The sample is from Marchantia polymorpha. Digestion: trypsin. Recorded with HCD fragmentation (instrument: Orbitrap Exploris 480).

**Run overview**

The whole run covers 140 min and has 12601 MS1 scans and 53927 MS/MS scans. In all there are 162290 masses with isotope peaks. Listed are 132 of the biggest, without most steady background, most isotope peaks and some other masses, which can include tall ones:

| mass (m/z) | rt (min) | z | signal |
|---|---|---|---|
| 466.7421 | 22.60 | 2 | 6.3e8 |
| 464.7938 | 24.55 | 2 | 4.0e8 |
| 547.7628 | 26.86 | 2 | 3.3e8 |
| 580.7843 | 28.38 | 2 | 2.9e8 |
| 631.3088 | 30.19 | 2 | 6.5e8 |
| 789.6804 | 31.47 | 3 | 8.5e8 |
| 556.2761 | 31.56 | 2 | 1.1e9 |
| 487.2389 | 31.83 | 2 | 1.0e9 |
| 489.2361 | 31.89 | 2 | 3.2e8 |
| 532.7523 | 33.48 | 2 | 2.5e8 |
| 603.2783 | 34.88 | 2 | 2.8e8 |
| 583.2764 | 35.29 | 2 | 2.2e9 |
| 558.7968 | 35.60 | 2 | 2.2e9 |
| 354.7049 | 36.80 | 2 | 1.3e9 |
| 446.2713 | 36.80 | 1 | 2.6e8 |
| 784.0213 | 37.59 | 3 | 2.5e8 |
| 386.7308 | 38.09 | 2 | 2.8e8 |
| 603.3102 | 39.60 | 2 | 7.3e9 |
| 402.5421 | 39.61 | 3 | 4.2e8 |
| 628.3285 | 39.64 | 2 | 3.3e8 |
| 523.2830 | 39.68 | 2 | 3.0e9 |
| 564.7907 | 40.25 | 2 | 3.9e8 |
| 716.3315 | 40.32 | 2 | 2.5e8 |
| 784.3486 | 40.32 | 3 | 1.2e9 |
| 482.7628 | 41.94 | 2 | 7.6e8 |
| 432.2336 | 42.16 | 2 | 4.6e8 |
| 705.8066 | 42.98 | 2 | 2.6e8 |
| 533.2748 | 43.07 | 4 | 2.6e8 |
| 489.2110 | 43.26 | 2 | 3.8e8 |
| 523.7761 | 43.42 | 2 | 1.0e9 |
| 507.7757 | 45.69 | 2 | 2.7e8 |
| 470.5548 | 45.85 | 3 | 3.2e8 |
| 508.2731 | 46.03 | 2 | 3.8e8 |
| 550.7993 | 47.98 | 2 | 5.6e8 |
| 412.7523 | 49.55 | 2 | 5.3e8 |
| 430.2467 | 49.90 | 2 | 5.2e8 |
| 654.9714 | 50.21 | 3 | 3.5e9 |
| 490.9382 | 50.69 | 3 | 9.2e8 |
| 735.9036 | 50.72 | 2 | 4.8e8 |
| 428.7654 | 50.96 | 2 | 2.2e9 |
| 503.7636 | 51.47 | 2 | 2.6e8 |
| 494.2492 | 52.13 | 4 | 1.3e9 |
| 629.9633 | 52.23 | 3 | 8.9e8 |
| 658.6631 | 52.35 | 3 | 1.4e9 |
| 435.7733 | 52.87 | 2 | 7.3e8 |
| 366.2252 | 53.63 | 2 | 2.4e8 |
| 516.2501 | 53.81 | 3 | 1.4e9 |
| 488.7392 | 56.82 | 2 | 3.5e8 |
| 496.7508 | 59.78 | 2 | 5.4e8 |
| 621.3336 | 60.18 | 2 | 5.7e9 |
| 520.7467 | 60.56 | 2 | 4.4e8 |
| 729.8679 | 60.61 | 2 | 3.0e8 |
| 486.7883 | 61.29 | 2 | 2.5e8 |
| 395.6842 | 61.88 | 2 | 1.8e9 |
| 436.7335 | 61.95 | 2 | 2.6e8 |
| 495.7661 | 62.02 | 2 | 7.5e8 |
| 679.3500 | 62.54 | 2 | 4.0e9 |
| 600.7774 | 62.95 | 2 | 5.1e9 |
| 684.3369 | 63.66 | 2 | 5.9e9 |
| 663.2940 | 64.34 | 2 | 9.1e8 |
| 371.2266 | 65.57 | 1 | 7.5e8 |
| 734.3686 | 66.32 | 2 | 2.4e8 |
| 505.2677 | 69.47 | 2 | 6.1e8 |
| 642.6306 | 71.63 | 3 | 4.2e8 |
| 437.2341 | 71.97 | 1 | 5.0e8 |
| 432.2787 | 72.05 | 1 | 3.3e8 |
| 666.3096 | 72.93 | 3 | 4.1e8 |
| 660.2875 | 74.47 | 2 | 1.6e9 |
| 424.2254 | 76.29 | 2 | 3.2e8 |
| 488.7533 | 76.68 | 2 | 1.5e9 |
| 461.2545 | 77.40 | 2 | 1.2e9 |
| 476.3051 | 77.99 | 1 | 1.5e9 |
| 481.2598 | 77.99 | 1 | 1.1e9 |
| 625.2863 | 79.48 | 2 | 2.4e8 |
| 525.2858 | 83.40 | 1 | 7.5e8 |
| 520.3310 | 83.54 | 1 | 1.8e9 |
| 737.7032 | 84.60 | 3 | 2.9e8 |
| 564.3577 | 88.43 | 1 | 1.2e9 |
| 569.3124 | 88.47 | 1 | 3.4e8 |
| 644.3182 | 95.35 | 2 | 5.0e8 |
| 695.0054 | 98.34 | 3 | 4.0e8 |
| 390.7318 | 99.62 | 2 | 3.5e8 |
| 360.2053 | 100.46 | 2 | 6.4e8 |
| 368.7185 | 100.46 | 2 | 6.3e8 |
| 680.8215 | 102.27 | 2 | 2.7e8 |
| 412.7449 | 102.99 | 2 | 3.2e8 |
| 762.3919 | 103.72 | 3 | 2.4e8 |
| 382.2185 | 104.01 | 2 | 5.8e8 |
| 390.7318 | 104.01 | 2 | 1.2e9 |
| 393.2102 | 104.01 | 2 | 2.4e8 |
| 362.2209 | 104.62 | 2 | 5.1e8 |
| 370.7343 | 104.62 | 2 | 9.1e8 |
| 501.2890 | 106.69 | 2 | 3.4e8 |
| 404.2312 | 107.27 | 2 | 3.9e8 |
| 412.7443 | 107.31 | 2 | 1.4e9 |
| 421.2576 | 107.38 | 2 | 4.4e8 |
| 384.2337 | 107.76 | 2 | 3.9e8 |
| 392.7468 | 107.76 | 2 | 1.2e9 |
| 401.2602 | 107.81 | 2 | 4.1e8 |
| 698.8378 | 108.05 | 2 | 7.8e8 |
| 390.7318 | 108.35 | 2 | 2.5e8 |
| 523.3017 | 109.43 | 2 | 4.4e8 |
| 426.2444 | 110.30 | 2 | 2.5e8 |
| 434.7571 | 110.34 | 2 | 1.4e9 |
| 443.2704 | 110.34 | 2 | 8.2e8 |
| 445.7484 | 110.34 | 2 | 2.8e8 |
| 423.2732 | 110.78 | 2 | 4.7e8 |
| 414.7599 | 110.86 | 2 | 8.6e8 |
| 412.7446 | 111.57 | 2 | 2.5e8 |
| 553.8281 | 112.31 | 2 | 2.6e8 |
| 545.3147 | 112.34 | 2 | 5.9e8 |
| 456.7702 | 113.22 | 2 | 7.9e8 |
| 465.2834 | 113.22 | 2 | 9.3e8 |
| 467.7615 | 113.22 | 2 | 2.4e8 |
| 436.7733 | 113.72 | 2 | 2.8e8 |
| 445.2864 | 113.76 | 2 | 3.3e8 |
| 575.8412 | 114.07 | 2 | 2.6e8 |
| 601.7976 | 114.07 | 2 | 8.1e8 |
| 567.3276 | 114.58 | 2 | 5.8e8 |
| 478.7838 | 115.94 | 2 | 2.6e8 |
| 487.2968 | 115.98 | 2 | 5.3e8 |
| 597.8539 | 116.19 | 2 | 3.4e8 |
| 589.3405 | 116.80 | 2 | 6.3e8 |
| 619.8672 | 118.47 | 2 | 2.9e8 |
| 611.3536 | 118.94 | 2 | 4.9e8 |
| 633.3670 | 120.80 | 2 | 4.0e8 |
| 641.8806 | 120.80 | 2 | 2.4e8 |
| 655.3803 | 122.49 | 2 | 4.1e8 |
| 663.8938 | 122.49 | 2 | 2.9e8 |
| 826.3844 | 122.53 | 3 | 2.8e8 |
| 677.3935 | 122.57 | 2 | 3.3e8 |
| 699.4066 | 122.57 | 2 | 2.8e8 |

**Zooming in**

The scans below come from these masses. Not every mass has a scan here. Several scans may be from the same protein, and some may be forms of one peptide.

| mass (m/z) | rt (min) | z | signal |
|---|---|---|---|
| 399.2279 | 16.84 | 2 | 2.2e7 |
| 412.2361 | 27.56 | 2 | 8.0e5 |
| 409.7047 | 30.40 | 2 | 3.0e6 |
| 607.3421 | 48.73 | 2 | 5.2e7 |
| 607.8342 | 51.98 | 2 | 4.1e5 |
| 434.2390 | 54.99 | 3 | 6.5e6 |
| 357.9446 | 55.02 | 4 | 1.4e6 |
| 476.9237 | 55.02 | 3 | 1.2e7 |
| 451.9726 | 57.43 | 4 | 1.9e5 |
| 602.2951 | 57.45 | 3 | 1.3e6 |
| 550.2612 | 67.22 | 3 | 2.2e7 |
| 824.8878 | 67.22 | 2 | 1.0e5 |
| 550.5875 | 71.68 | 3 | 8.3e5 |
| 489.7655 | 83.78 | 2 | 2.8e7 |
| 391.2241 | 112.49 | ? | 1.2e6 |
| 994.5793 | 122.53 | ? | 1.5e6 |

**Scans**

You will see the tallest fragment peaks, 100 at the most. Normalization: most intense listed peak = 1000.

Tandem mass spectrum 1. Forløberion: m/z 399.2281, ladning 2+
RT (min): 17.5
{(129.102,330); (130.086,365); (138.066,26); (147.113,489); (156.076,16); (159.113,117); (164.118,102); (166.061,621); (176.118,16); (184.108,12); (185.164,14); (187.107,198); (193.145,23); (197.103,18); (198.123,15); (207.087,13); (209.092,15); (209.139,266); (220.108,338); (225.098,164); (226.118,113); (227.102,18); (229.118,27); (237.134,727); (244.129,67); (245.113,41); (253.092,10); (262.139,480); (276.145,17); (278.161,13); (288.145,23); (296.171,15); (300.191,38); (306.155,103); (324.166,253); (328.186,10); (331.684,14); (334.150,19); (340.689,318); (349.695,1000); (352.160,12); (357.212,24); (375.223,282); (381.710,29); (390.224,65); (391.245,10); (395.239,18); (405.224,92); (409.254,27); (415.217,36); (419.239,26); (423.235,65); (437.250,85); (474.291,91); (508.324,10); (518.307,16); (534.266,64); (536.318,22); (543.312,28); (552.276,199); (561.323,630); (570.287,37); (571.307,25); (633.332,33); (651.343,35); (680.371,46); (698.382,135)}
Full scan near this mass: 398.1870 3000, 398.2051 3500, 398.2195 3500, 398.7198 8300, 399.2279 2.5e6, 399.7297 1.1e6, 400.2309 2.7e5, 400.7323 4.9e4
Ion assignments: y1+ +K = 147.11; y2+ +D = 262.14; y3+ +I = 375.22; y4+ +V = 474.29; y5+ +S = 561.32; y6+ +H = 698.38; y6++ = 349.70; b2+ +VH = 237.13; b3+ +S = 324.17; b4+ +V = 423.24; b5+ +I = 536.32; b6+ +D = 651.34; y1-H2O+ = 129.10; y1-NH3+ = 130.09; y2-H2O+ = 244.13; y2-NH3+ = 245.11; y3-H2O+ = 357.21; y5-H2O+ = 543.31; y6-H2O+ = 680.37; y6-H2O++ = 340.69; b3-H2O+ = 306.16; b4-H2O+ = 405.22; b5-H2O+ = 518.31; b6-H2O+ = 633.33; a2+ = 209.14; a3+ = 296.17; a4+ = 395.24; a5+ = 508.32; precursor-H2O++ = 390.22; internal SV-CO = 159.11; internal SV = 187.11; internal HS-CO = 197.10; internal HS-H2O = 207.09; internal HS = 225.10; internal ID = 229.12; internal SVI = 300.19; internal VID = 328.19; internal SVID = 415.22; internal HSVI = 437.25
Best candidate: VHSVIDK
How sure: 0.99

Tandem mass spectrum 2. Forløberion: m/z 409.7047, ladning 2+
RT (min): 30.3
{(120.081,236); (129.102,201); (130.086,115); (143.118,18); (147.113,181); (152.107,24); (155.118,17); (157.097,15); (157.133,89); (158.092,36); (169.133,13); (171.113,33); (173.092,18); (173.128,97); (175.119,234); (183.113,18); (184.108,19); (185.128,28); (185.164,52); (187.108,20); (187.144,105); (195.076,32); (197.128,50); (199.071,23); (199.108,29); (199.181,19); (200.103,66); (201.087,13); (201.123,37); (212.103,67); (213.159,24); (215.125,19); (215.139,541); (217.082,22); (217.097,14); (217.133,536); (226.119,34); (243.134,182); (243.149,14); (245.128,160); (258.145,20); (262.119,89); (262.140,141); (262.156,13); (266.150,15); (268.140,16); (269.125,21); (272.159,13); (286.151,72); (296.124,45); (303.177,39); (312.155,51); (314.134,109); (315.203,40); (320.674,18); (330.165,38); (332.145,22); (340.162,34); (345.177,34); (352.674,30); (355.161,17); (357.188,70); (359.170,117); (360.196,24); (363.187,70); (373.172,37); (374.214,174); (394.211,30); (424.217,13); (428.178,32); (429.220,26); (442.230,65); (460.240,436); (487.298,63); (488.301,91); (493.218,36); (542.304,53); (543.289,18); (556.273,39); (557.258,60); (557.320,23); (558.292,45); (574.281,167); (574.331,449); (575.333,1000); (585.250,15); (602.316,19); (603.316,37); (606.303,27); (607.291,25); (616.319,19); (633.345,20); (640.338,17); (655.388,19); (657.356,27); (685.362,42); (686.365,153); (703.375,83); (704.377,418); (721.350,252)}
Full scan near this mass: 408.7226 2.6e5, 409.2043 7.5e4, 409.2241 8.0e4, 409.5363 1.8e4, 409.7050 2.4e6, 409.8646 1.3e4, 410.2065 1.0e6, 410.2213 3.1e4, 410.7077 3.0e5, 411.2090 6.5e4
Ion assignments: y1+ +K = 147.11; y2+ +D = 262.14; y3+ +T = 363.19; y4+ +P = 460.24; y5+ +N = 574.28; y6+ +F = 721.35; b2+ +PF = 245.13; b3+ +N = 359.17; y1-H2O+ = 129.10; y1-NH3+ = 130.09; y3-H2O+ = 345.18; y4-H2O+ = 442.23; y5-H2O+ = 556.27; y5-NH3+ = 557.26; a2+ = 217.13; internal PTD-H2O = 296.12; internal PTD = 314.13; internal NPTD = 428.18; F immonium = 120.08
Best candidate: PFNPTDK
How sure: 0.99

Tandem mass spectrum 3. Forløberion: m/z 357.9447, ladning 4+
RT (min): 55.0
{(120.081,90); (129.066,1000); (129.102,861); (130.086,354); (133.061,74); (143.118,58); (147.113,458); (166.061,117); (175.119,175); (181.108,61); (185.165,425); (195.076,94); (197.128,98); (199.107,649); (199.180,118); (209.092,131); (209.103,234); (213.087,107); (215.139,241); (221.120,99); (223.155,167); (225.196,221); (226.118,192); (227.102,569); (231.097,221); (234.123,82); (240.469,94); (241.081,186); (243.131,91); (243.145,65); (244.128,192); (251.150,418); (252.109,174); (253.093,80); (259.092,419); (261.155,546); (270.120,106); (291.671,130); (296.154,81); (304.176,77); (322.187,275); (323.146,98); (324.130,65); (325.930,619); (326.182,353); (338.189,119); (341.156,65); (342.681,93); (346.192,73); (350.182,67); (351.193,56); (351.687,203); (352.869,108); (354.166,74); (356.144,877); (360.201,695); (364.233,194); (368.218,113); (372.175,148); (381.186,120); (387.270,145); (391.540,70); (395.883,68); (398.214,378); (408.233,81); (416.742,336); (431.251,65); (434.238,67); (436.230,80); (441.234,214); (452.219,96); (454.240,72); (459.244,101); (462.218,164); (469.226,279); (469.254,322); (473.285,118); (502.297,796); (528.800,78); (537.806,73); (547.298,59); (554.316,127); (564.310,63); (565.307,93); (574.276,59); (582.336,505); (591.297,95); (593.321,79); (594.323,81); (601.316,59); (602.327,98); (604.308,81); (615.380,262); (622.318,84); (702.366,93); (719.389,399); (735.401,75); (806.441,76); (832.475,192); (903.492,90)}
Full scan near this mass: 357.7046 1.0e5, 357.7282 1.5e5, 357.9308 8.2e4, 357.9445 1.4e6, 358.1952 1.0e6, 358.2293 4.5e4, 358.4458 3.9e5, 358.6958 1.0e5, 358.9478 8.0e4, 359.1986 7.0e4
Ion assignments: y1+ +K = 147.11; y2+ +N = 261.16; y3+ +H = 398.21; y4+ +A = 469.25; y5+ +L = 582.34; y5++ = 291.67; y6+ +H = 719.39; y6++ = 360.20; y6+++ = 240.47; y7+ +L = 832.48; y7++ = 416.74; y8++ +I = 473.29; y9++ +E = 537.81; y10++ +E = 602.33; y11+++ +P = 434.24; y11++++ = 325.93; b2+ +GA = 129.07; b3+ +P = 226.12; y1-H2O+ = 129.10; y1-NH3+ = 130.09; y2-H2O+ = 243.15; y2-NH3+ = 244.13; y3-NH3+ = 381.19; y5-NH3+ = 565.31; y6-NH3+ = 702.37; y6-NH3++ = 351.69; y7-NH3++ = 408.23; y9-H2O++ = 528.80; y10-H2O++ = 593.32; internal HLA = 322.19; internal AHN = 323.15; internal EEI-H2O = 354.17; internal PEE = 356.14; internal ILH = 364.23; internal EEI = 372.18; internal LAHN = 436.23; internal HLAH = 459.24; internal PEEI = 469.23; y11++++ isotope = 326.18
Best candidate: GAPEEILHLAHNK
How sure: 0.99

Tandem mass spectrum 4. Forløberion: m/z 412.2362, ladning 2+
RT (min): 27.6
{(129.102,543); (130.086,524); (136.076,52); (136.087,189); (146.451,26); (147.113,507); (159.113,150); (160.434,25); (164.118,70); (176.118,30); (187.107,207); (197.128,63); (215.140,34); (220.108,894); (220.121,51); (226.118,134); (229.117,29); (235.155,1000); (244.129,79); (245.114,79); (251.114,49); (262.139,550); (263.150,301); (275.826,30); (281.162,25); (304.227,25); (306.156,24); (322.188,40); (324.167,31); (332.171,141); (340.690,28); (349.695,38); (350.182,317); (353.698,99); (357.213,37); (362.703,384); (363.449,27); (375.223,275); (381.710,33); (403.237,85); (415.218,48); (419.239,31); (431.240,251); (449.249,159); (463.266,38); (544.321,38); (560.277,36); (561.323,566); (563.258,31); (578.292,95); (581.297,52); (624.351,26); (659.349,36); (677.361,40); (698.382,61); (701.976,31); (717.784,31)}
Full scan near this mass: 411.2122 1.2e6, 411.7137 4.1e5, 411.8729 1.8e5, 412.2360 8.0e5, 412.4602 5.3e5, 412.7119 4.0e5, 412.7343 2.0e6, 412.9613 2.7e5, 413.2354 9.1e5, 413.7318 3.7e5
Compared with scan 1, this peptide measures about 26.02 Da heavier. The peaks in common include scan 1's y1+, y2+, y3+, y5+, y6+ and y6++. Moved by the same mass: that scan's b2+ to 263.15, b3+ to 350.18, b4+ to 449.25, b6+ to 677.36.
Ion assignments: y1+ +K = 147.11; y2+ +D = 262.14; y3+ +I = 375.22; y5+ +SV = 561.32; y5++ = 281.16; y6+ +H = 698.38; y6++ = 349.70; b2+ +[Delta:H(2)C(2)]-VH = 263.15; b3+ +S = 350.18; b4+ +V = 449.25; b6+ +ID = 677.36; y1-H2O+ = 129.10; y1-NH3+ = 130.09; y2-H2O+ = 244.13; y2-NH3+ = 245.11; y3-H2O+ = 357.21; y6-H2O++ = 340.69; b3-H2O+ = 332.17; b4-H2O+ = 431.24; b5-H2O+ = 544.32; b6-H2O+ = 659.35; a2+ = 235.16; a3+ = 322.19; internal SV-CO = 159.11; internal SV = 187.11; internal ID = 229.12; internal HSV-H2O = 306.16; internal HSV = 324.17; internal SVID = 415.22
Best candidate: [Delta:H(2)C(2)]-VHSVIDK
How sure: 0.90

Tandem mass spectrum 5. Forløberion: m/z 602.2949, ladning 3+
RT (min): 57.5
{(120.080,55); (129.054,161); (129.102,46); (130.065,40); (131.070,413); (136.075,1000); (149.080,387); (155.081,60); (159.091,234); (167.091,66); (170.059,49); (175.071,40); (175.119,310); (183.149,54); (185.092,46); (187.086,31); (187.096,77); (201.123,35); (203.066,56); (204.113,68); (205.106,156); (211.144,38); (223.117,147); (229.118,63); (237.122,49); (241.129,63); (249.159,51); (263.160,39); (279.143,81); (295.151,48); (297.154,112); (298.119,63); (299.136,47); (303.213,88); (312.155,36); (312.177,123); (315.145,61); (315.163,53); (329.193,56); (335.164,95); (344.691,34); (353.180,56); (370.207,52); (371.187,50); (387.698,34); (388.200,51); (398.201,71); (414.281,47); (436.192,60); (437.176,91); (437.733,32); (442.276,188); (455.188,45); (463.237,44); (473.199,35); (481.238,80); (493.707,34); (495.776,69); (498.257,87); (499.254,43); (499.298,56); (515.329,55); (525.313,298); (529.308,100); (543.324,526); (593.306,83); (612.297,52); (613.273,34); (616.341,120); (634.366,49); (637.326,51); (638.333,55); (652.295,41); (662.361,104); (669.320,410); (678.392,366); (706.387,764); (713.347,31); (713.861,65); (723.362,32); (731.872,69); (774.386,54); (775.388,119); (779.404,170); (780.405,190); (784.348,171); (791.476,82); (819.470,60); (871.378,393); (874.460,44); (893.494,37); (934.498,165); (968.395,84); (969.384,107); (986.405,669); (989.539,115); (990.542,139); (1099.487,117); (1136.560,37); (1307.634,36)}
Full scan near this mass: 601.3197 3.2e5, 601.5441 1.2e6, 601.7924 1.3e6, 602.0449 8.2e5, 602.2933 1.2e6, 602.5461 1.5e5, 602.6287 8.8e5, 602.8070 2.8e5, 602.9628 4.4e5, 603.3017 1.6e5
Ion assignments: y1+ +R = 175.12; y2+ +H = 312.18; y3+ +W = 498.26; y4+ +N = 612.30; y5+ +G = 669.32; y5++ = 335.16; y6+ +D = 784.35; y7+ +S = 871.38; y7++ = 436.19; y8+ +D = 986.41; y8++ = 493.71; y9+ +I = 1099.49; b3+ +RTA = 329.19; b4+ +I = 442.28; b5+ +T = 543.32; b6+ +Y = 706.39; b7+ +I = 819.47; b8+ +D = 934.50; b10+ +SD = 1136.56; y2-NH3+ = 295.15; y5-NH3+ = 652.30; y8-H2O+ = 968.40; y8-NH3+ = 969.38; b2-NH3+ = 241.13; b5-H2O+ = 525.31; b5-H2O++ = 263.16; b6-H2O++ = 344.69; a4+ = 414.28; a5+ = 515.33; a6+ = 678.39; a7+ = 791.48; internal DS-CO = 175.07; internal ID-CO = 201.12; internal DS = 203.07; internal ID = 229.12; Y immonium = 136.08; W immonium = 159.09
Best candidate: RTAITYIDSDGNWHR
How sure: 0.99

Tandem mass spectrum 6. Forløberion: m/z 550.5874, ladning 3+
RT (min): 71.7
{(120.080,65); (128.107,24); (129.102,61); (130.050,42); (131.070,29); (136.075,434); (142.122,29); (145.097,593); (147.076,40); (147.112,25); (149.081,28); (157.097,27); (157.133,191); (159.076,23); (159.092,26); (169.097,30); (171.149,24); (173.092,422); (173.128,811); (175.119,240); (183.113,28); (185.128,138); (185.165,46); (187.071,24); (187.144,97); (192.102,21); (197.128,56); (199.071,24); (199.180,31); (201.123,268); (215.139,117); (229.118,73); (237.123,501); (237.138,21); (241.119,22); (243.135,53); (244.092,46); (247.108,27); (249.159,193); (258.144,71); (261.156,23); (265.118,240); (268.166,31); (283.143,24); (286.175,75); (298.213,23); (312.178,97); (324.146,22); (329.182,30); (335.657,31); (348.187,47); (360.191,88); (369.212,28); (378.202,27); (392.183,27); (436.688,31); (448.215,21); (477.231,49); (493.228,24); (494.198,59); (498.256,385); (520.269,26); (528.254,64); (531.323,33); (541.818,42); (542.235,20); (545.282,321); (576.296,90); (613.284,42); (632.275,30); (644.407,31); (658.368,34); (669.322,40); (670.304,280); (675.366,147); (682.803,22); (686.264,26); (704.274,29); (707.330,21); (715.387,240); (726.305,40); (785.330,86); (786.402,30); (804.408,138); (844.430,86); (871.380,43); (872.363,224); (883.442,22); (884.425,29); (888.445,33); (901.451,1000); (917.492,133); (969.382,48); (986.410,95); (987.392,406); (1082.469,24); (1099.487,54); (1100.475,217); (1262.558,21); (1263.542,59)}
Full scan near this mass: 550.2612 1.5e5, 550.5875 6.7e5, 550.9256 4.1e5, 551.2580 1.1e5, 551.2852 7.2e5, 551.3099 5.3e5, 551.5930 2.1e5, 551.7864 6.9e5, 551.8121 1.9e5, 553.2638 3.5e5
Relative to scan 5, this peptide measures about 155.12 Da lighter. Recurring here: that scan's y1+, y2+ and y3+.
Ion assignments: y1+ +R = 175.12; y2+ +H = 312.18; y3+ +W = 498.26; y4+ +N[Deamidated] = 613.28; y5+ +G = 670.30; y5++ = 335.66; y6+ +D = 785.33; y7+ +S = 872.36; y7++ = 436.69; y8+ +D = 987.39; y8++ = 494.20; y9+ +I = 1100.48; y10+ +Y = 1263.54; y10++ = 632.28; y11++ +T = 682.80; y12+++ +I = 493.23; b2+ +TA = 173.09; b3+ +I = 286.18; y3-NH3++ = 241.12; y8-H2O+ = 969.38; y9-H2O+ = 1082.47; y9-NH3++ = 542.24; b3-H2O+ = 268.17; b4-H2O+ = 369.21; a2+ = 145.10; internal ITY-H2O = 360.19; internal ITY = 378.20; internal YID = 392.18; Y immonium = 136.08; W immonium = 159.09
Best candidate: TAITYIDSDGN[Deamidated]WHR
How sure: 0.99

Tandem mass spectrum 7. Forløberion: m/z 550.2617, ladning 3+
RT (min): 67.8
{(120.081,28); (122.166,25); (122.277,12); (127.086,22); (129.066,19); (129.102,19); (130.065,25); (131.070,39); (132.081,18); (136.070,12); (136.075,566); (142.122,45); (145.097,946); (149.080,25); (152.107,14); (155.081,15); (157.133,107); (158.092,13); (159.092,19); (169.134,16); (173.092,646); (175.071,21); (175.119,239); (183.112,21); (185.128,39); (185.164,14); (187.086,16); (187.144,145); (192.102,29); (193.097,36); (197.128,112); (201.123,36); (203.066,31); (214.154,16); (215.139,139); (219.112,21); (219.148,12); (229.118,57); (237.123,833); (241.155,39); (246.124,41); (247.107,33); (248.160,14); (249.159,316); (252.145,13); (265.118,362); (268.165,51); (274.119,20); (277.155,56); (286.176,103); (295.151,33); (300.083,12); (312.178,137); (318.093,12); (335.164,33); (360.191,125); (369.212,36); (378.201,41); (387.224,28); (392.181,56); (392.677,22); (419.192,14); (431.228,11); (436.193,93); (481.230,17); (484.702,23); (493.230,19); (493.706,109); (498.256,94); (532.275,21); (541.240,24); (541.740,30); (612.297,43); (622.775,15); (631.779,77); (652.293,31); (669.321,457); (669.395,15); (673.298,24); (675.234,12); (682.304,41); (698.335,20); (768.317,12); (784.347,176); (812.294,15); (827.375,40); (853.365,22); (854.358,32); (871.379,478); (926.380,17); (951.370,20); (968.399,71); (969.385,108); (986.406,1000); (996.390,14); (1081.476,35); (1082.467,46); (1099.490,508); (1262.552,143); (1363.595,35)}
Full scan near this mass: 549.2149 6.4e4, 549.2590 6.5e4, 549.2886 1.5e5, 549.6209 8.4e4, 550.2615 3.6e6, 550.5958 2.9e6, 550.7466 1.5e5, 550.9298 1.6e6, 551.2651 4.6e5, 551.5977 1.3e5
Relative to scan 6, the neutral mass is about 0.98 Da lighter. Shared peaks include that scan's b2+, b3+, y1+, y2+ and y3+. Shifted by that mass, divided by the ion's charge: that scan's y4+ to 612.30, y5+ to 669.32, y5++ to 335.16, y6+ to 784.35, y7+ to 871.38.
Ion assignments: y1+ +R = 175.12; y2+ +H = 312.18; y3+ +W = 498.26; y4+ +N = 612.30; y5+ +G = 669.32; y5++ = 335.16; y6+ +D = 784.35; y6++ = 392.68; y7+ +S = 871.38; y7++ = 436.19; y8+ +D = 986.41; y8++ = 493.71; y9+ +I = 1099.49; y10+ +Y = 1262.55; y10++ = 631.78; y11+ +T = 1363.60; y11++ = 682.30; b2+ +TA = 173.09; b3+ +I = 286.18; b4+ +T = 387.22; y1-NH3+ = 158.09; y2-NH3+ = 295.15; y3-NH3+ = 481.23; y5-NH3+ = 652.29; y7-H2O+ = 853.37; y7-NH3+ = 854.36; y8-H2O+ = 968.40; y8-NH3+ = 969.39; y8-H2O++ = 484.70; y9-H2O+ = 1081.48; y9-NH3+ = 1082.47; y9-H2O++ = 541.24; y9-NH3++ = 541.74; y10-H2O++ = 622.78; y11-H2O++ = 673.30; b2-H2O+ = 155.08; b3-H2O+ = 268.17; b4-H2O+ = 369.21; b5-H2O+ = 532.28; a2+ = 145.10; internal AI-CO = 157.13; internal DS-CO = 175.07; internal AI = 185.13; internal IT-CO = 187.14; internal IT-H2O = 197.13; internal ID-CO = 201.12; internal DS = 203.07; internal IT = 215.14; internal ID = 229.12; internal TY-CO = 237.12; internal TY-H2O = 247.11; internal YI-CO = 249.16; internal TY = 265.12; internal YI = 277.16; internal DSD-H2O = 300.08; internal DSD = 318.09; internal ITY-H2O = 360.19; internal ITY = 378.20; internal YID = 392.18; internal TYID = 493.23; Y immonium = 136.08; W immonium = 159.09
Best candidate: TAITYIDSDGNWHR
How sure: 0.99

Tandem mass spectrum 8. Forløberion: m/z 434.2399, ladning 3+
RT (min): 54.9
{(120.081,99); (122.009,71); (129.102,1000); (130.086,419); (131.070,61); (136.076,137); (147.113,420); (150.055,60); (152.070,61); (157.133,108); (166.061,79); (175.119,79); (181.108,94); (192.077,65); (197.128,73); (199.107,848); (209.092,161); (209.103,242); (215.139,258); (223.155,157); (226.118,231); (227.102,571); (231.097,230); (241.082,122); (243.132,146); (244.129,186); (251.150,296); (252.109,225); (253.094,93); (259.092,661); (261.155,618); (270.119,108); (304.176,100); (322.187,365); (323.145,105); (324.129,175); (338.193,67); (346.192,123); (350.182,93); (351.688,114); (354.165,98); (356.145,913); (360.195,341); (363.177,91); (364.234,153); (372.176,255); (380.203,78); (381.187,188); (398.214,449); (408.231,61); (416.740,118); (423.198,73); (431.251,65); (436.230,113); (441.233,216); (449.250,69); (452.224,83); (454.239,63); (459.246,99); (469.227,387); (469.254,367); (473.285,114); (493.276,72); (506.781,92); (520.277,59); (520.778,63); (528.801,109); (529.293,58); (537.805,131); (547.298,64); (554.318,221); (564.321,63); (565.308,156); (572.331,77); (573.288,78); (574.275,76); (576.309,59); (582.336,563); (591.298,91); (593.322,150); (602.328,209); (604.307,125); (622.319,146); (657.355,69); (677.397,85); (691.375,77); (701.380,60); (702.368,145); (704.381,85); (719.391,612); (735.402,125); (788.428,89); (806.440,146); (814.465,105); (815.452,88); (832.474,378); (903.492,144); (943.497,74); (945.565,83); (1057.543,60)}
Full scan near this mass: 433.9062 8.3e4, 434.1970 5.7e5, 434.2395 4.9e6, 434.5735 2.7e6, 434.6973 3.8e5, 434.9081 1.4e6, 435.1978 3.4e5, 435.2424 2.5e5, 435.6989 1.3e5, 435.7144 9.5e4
Compared with scan 3, this peptide measures about 128.05 Da lighter. The two peak together, so the shorter may have broken off the longer in the ion source. Shared peaks include scan 3's y3+, y4+, y5+, y6+, y7+, y8++, y9++ and y10++.
Ion assignments: y1+ +K = 147.11; y2+ +N = 261.16; y3+ +H = 398.21; y4+ +A = 469.25; y5+ +L = 582.34; y6+ +H = 719.39; y7+ +L = 832.47; y8+ +I = 945.57; y8++ = 473.29; y9++ +E = 537.81; y10++ +E = 602.33; b2+ +PE = 227.10; b3+ +E = 356.15; b4+ +I = 469.23; b6++ +LH = 360.20; b8+ +LA = 903.49; b9++ +H = 520.78; y1-H2O+ = 129.10; y1-NH3+ = 130.09; y2-NH3+ = 244.13; y3-H2O+ = 380.20; y3-NH3+ = 381.19; y4-NH3+ = 452.22; y5-NH3+ = 565.31; y6-NH3+ = 702.37; y6-NH3++ = 351.69; y7-NH3+ = 815.45; y7-NH3++ = 408.23; y9-H2O++ = 528.80; y9-NH3++ = 529.29; y10-H2O++ = 593.32; b2-H2O+ = 209.09; a2+ = 199.11; a4+ = 441.23; internal AH-CO = 181.11; internal AH = 209.10; internal EI-CO = 215.14; internal LH-CO = 223.16; internal EE-CO = 231.10; internal EE-H2O = 241.08; internal EI = 243.13; internal LH = 251.15; internal HN = 252.11; internal EE = 259.09; internal HLA = 322.19; internal AHN = 323.15; internal EEI-H2O = 354.17; internal ILH = 364.23; internal EEI = 372.18; internal LAHN = 436.23; internal HLAH = 459.25; internal EILH = 493.28
Best candidate: PEEILHLAHNK
How sure: 0.90

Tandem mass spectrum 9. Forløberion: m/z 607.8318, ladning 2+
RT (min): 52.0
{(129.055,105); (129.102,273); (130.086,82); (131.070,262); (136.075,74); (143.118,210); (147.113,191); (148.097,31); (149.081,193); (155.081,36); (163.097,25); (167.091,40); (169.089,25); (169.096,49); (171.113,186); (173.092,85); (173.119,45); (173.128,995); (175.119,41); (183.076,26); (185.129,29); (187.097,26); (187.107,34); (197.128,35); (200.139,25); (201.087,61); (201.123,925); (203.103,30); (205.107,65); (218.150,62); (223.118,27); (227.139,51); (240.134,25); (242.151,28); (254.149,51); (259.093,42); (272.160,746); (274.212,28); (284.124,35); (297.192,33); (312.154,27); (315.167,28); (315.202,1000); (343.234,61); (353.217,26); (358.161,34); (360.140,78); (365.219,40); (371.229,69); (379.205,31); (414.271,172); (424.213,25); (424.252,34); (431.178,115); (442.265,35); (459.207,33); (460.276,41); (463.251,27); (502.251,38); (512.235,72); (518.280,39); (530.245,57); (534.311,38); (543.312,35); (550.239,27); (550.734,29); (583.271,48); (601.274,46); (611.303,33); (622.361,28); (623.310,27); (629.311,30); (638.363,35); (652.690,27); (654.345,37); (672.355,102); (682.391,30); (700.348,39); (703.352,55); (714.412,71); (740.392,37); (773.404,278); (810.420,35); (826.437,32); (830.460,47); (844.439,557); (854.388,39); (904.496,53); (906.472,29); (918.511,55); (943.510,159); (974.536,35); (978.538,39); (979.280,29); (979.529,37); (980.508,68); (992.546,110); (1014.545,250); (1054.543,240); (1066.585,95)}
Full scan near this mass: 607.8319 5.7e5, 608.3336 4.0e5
Ion assignments: y1+ +K = 147.11; y2+ +A = 218.15; y3+ +P = 315.20; y4+ +V = 414.27; y7+ +TQ[Deamidated]E = 773.40; y8+ +A = 844.44; y9+ +V = 943.51; y10+ +A = 1014.55; b2+ +SL = 201.12; b3+ +A = 272.16; b4+ +V = 371.23; b5+ +A = 442.27; b6+ +T = 543.31; b7+ +Q[Deamidated] = 672.36; y1-H2O+ = 129.10; y1-NH3+ = 130.09; y2-H2O+ = 200.14; y3-H2O+ = 297.19; y8-H2O+ = 826.44; y9-H2O++ = 463.25; b3-H2O+ = 254.15; b4-H2O+ = 353.22; b5-H2O+ = 424.25; b7-H2O+ = 654.35; a2+ = 173.13; a4+ = 343.23; internal AV-CO = 143.12; internal AT-H2O = 155.08; internal PA = 169.10; internal AV = 171.11; internal AT = 173.09; internal LA = 185.13; internal VP = 197.13; internal AVA = 242.15; internal Q[Deamidated]E = 259.09; internal Q[Deamidated]EV = 358.16; internal TQ[Deamidated]E = 360.14; internal ATQ[Deamidated]E = 431.18; internal TQ[Deamidated]EV = 459.21
Best candidate: SLAVATQ[Deamidated]EVPAK
How sure: 0.99

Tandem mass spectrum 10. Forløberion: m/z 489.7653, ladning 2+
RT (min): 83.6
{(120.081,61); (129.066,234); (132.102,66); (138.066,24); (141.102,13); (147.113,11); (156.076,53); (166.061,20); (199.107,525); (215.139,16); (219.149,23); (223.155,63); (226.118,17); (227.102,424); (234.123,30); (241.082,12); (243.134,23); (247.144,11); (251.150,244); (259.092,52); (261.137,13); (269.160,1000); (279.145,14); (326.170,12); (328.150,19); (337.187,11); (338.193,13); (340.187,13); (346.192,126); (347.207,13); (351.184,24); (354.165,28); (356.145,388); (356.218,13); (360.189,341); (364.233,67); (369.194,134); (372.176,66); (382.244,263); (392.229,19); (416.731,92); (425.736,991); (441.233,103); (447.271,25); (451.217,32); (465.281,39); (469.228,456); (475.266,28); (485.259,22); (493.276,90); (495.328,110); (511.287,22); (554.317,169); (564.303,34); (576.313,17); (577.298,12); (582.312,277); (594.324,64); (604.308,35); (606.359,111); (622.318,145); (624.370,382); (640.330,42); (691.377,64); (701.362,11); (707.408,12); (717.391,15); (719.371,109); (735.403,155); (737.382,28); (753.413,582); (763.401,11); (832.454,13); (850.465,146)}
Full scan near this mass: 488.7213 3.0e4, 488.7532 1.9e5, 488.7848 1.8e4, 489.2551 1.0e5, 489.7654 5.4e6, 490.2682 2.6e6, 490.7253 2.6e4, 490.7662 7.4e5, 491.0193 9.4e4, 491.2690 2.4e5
Against scan 3, this peptide measures about 450.23 Da lighter. Shared peaks include scan 3's b2+ and b3+. Moved by the same mass: scan 3's y5+ to 132.10 (y1+ here), y6+ to 269.16 (y2+ here), y7+ to 382.24 (y3+ here).
Ion assignments: y1+ +L = 132.10; y2+ +H = 269.16; y3+ +L = 382.24; y4+ +I = 495.33; y5+ +E = 624.37; y6+ +E = 753.41; y7+ +P = 850.47; y7++ = 425.74; b2+ +GA = 129.07; b3+ +P = 226.12; y2-H2O+ = 251.15; y3-H2O+ = 364.23; y5-H2O+ = 606.36; y6-H2O+ = 735.40; y7-H2O+ = 832.45; y7-H2O++ = 416.73; internal PE-CO = 199.11; internal EI-CO = 215.14; internal PE = 227.10; internal EE-H2O = 241.08; internal EI = 243.13; internal EE = 259.09; internal EEI-H2O = 354.17; internal PEE = 356.15; internal EIL = 356.22; internal EEI = 372.18; internal PEEI = 469.23; internal EEIL = 485.26; internal EILH = 493.28; internal PEEIL = 582.31; internal PEEILH = 719.37
Best candidate: GAPEEILHL
How sure: 0.99

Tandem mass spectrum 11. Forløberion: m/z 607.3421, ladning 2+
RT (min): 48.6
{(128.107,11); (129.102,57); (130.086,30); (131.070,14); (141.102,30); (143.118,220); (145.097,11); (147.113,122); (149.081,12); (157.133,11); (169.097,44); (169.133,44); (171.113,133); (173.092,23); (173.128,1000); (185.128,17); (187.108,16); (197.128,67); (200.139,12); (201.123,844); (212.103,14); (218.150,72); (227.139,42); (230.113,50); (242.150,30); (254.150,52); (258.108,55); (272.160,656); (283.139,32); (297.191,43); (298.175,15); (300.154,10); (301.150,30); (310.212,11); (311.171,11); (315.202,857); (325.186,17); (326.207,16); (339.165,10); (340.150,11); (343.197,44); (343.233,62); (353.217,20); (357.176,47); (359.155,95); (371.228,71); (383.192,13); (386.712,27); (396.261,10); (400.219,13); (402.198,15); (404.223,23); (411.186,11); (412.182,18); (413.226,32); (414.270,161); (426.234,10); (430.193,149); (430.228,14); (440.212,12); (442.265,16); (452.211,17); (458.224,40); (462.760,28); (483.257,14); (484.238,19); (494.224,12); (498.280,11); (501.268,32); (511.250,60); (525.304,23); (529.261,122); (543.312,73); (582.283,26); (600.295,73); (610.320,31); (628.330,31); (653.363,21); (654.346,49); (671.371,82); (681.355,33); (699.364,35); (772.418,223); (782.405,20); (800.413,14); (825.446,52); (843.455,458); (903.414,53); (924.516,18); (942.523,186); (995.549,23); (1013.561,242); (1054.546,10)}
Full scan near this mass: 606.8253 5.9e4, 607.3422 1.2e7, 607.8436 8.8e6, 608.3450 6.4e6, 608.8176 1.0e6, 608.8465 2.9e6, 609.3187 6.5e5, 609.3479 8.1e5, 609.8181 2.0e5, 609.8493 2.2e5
Compared with scan 9, the neutral mass is about 0.98 Da lighter. The peaks in common include that scan's b3+, b4+, b5+, b6+, y1+, y2+, y3+ and y4+. Moved by the same mass: that scan's b7+ to 671.37, y7+ to 772.42, y8+ to 843.46, y9+ to 942.52, y10+ to 1013.56.
Ion assignments: y1+ +K = 147.11; y2+ +A = 218.15; y3+ +P = 315.20; y4+ +V = 414.27; y7+ +TQE = 772.42; y7++ = 386.71; y8+ +A = 843.46; y9+ +V = 942.52; y10+ +A = 1013.56; b2+ +SL = 201.12; b3+ +A = 272.16; b4+ +V = 371.23; b5+ +A = 442.27; b6+ +T = 543.31; b7+ +Q = 671.37; b8+ +E = 800.41; y1-H2O+ = 129.10; y1-NH3+ = 130.09; y2-H2O+ = 200.14; y3-H2O+ = 297.19; y3-NH3+ = 298.18; y4-H2O+ = 396.26; y8-H2O+ = 825.45; y8-H2O++ = 413.23; y9-H2O+ = 924.52; y9-H2O++ = 462.76; y10-H2O+ = 995.55; y10-H2O++ = 498.28; b3-H2O+ = 254.15; b4-H2O+ = 353.22; b6-H2O+ = 525.30; b7-H2O+ = 653.36; b7-NH3+ = 654.35; b8-H2O+ = 782.41; a2+ = 173.13; a4+ = 343.23; internal PA-CO = 141.10; internal AV-CO = 143.12; internal AT-CO = 145.10; internal LA-CO = 157.13; internal PA = 169.10; internal VP-CO = 169.13; internal AV = 171.11; internal AT = 173.09; internal LA = 185.13; internal VP = 197.13; internal TQ-H2O = 212.10; internal TQ = 230.11; internal AVA = 242.15; internal QE = 258.11; internal ATQ-H2O = 283.14; internal ATQ = 301.15; internal QEV-H2O = 339.17; internal AVAT = 343.20; internal QEV = 357.18; internal TQE = 359.16; internal VATQ = 400.22; internal ATQE = 430.19; internal TQEV = 458.22
Best candidate: SLAVATQEVPAK
How sure: 0.99

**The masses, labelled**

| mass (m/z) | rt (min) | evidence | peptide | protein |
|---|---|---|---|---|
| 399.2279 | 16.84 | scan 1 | VHSVIDK | Plasma membrane ATPase (A0AAF6B024) |
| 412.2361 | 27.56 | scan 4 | [Delta:H(2)C(2)]-VHSVIDK | Plasma membrane ATPase (A0AAF6B024) |
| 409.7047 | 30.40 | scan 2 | PFNPTDK | Plasma membrane ATPase (A0AAF6B024) |
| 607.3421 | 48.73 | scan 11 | SLAVATQEVPAK | Plasma membrane ATPase (A0AAF6B024) |
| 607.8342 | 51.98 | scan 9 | SLAVATQ[Deamidated]EVPAK | Plasma membrane ATPase (A0AAF6B024) |
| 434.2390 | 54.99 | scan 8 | PEEILHLAHNK | Plasma membrane ATPase (A0AAF6B024) |
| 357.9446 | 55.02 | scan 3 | GAPEEILHLAHNK | Plasma membrane ATPase (A0AAF6B024) |
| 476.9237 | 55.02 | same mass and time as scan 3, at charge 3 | GAPEEILHLAHNK | Plasma membrane ATPase (A0AAF6B024) |
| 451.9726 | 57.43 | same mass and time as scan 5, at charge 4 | RTAITYIDSDGNWHR | Plasma membrane ATPase (A0AAF6B024) |
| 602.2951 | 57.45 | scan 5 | RTAITYIDSDGNWHR | Plasma membrane ATPase (A0AAF6B024) |
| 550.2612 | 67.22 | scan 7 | TAITYIDSDGNWHR | Plasma membrane ATPase (A0AAF6B024) |
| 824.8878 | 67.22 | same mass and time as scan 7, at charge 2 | TAITYIDSDGNWHR | Plasma membrane ATPase (A0AAF6B024) |
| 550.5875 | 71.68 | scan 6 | TAITYIDSDGN[Deamidated]WHR | Plasma membrane ATPase (A0AAF6B024) |
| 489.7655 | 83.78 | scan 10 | GAPEEILHL | Plasma membrane ATPase (A0AAF6B024) |
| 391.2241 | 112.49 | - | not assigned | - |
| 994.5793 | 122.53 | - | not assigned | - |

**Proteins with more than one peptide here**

- Scans 1, 2, 3, 4, 5, 6, 7, 8, 9, 10 and 11: 8 peptides of Plasma membrane ATPase (Mp_3g12390, A0AAF6B024). These scans cover residues 403-424, 428-440, 447-453 and 461-472 of its 952 residues.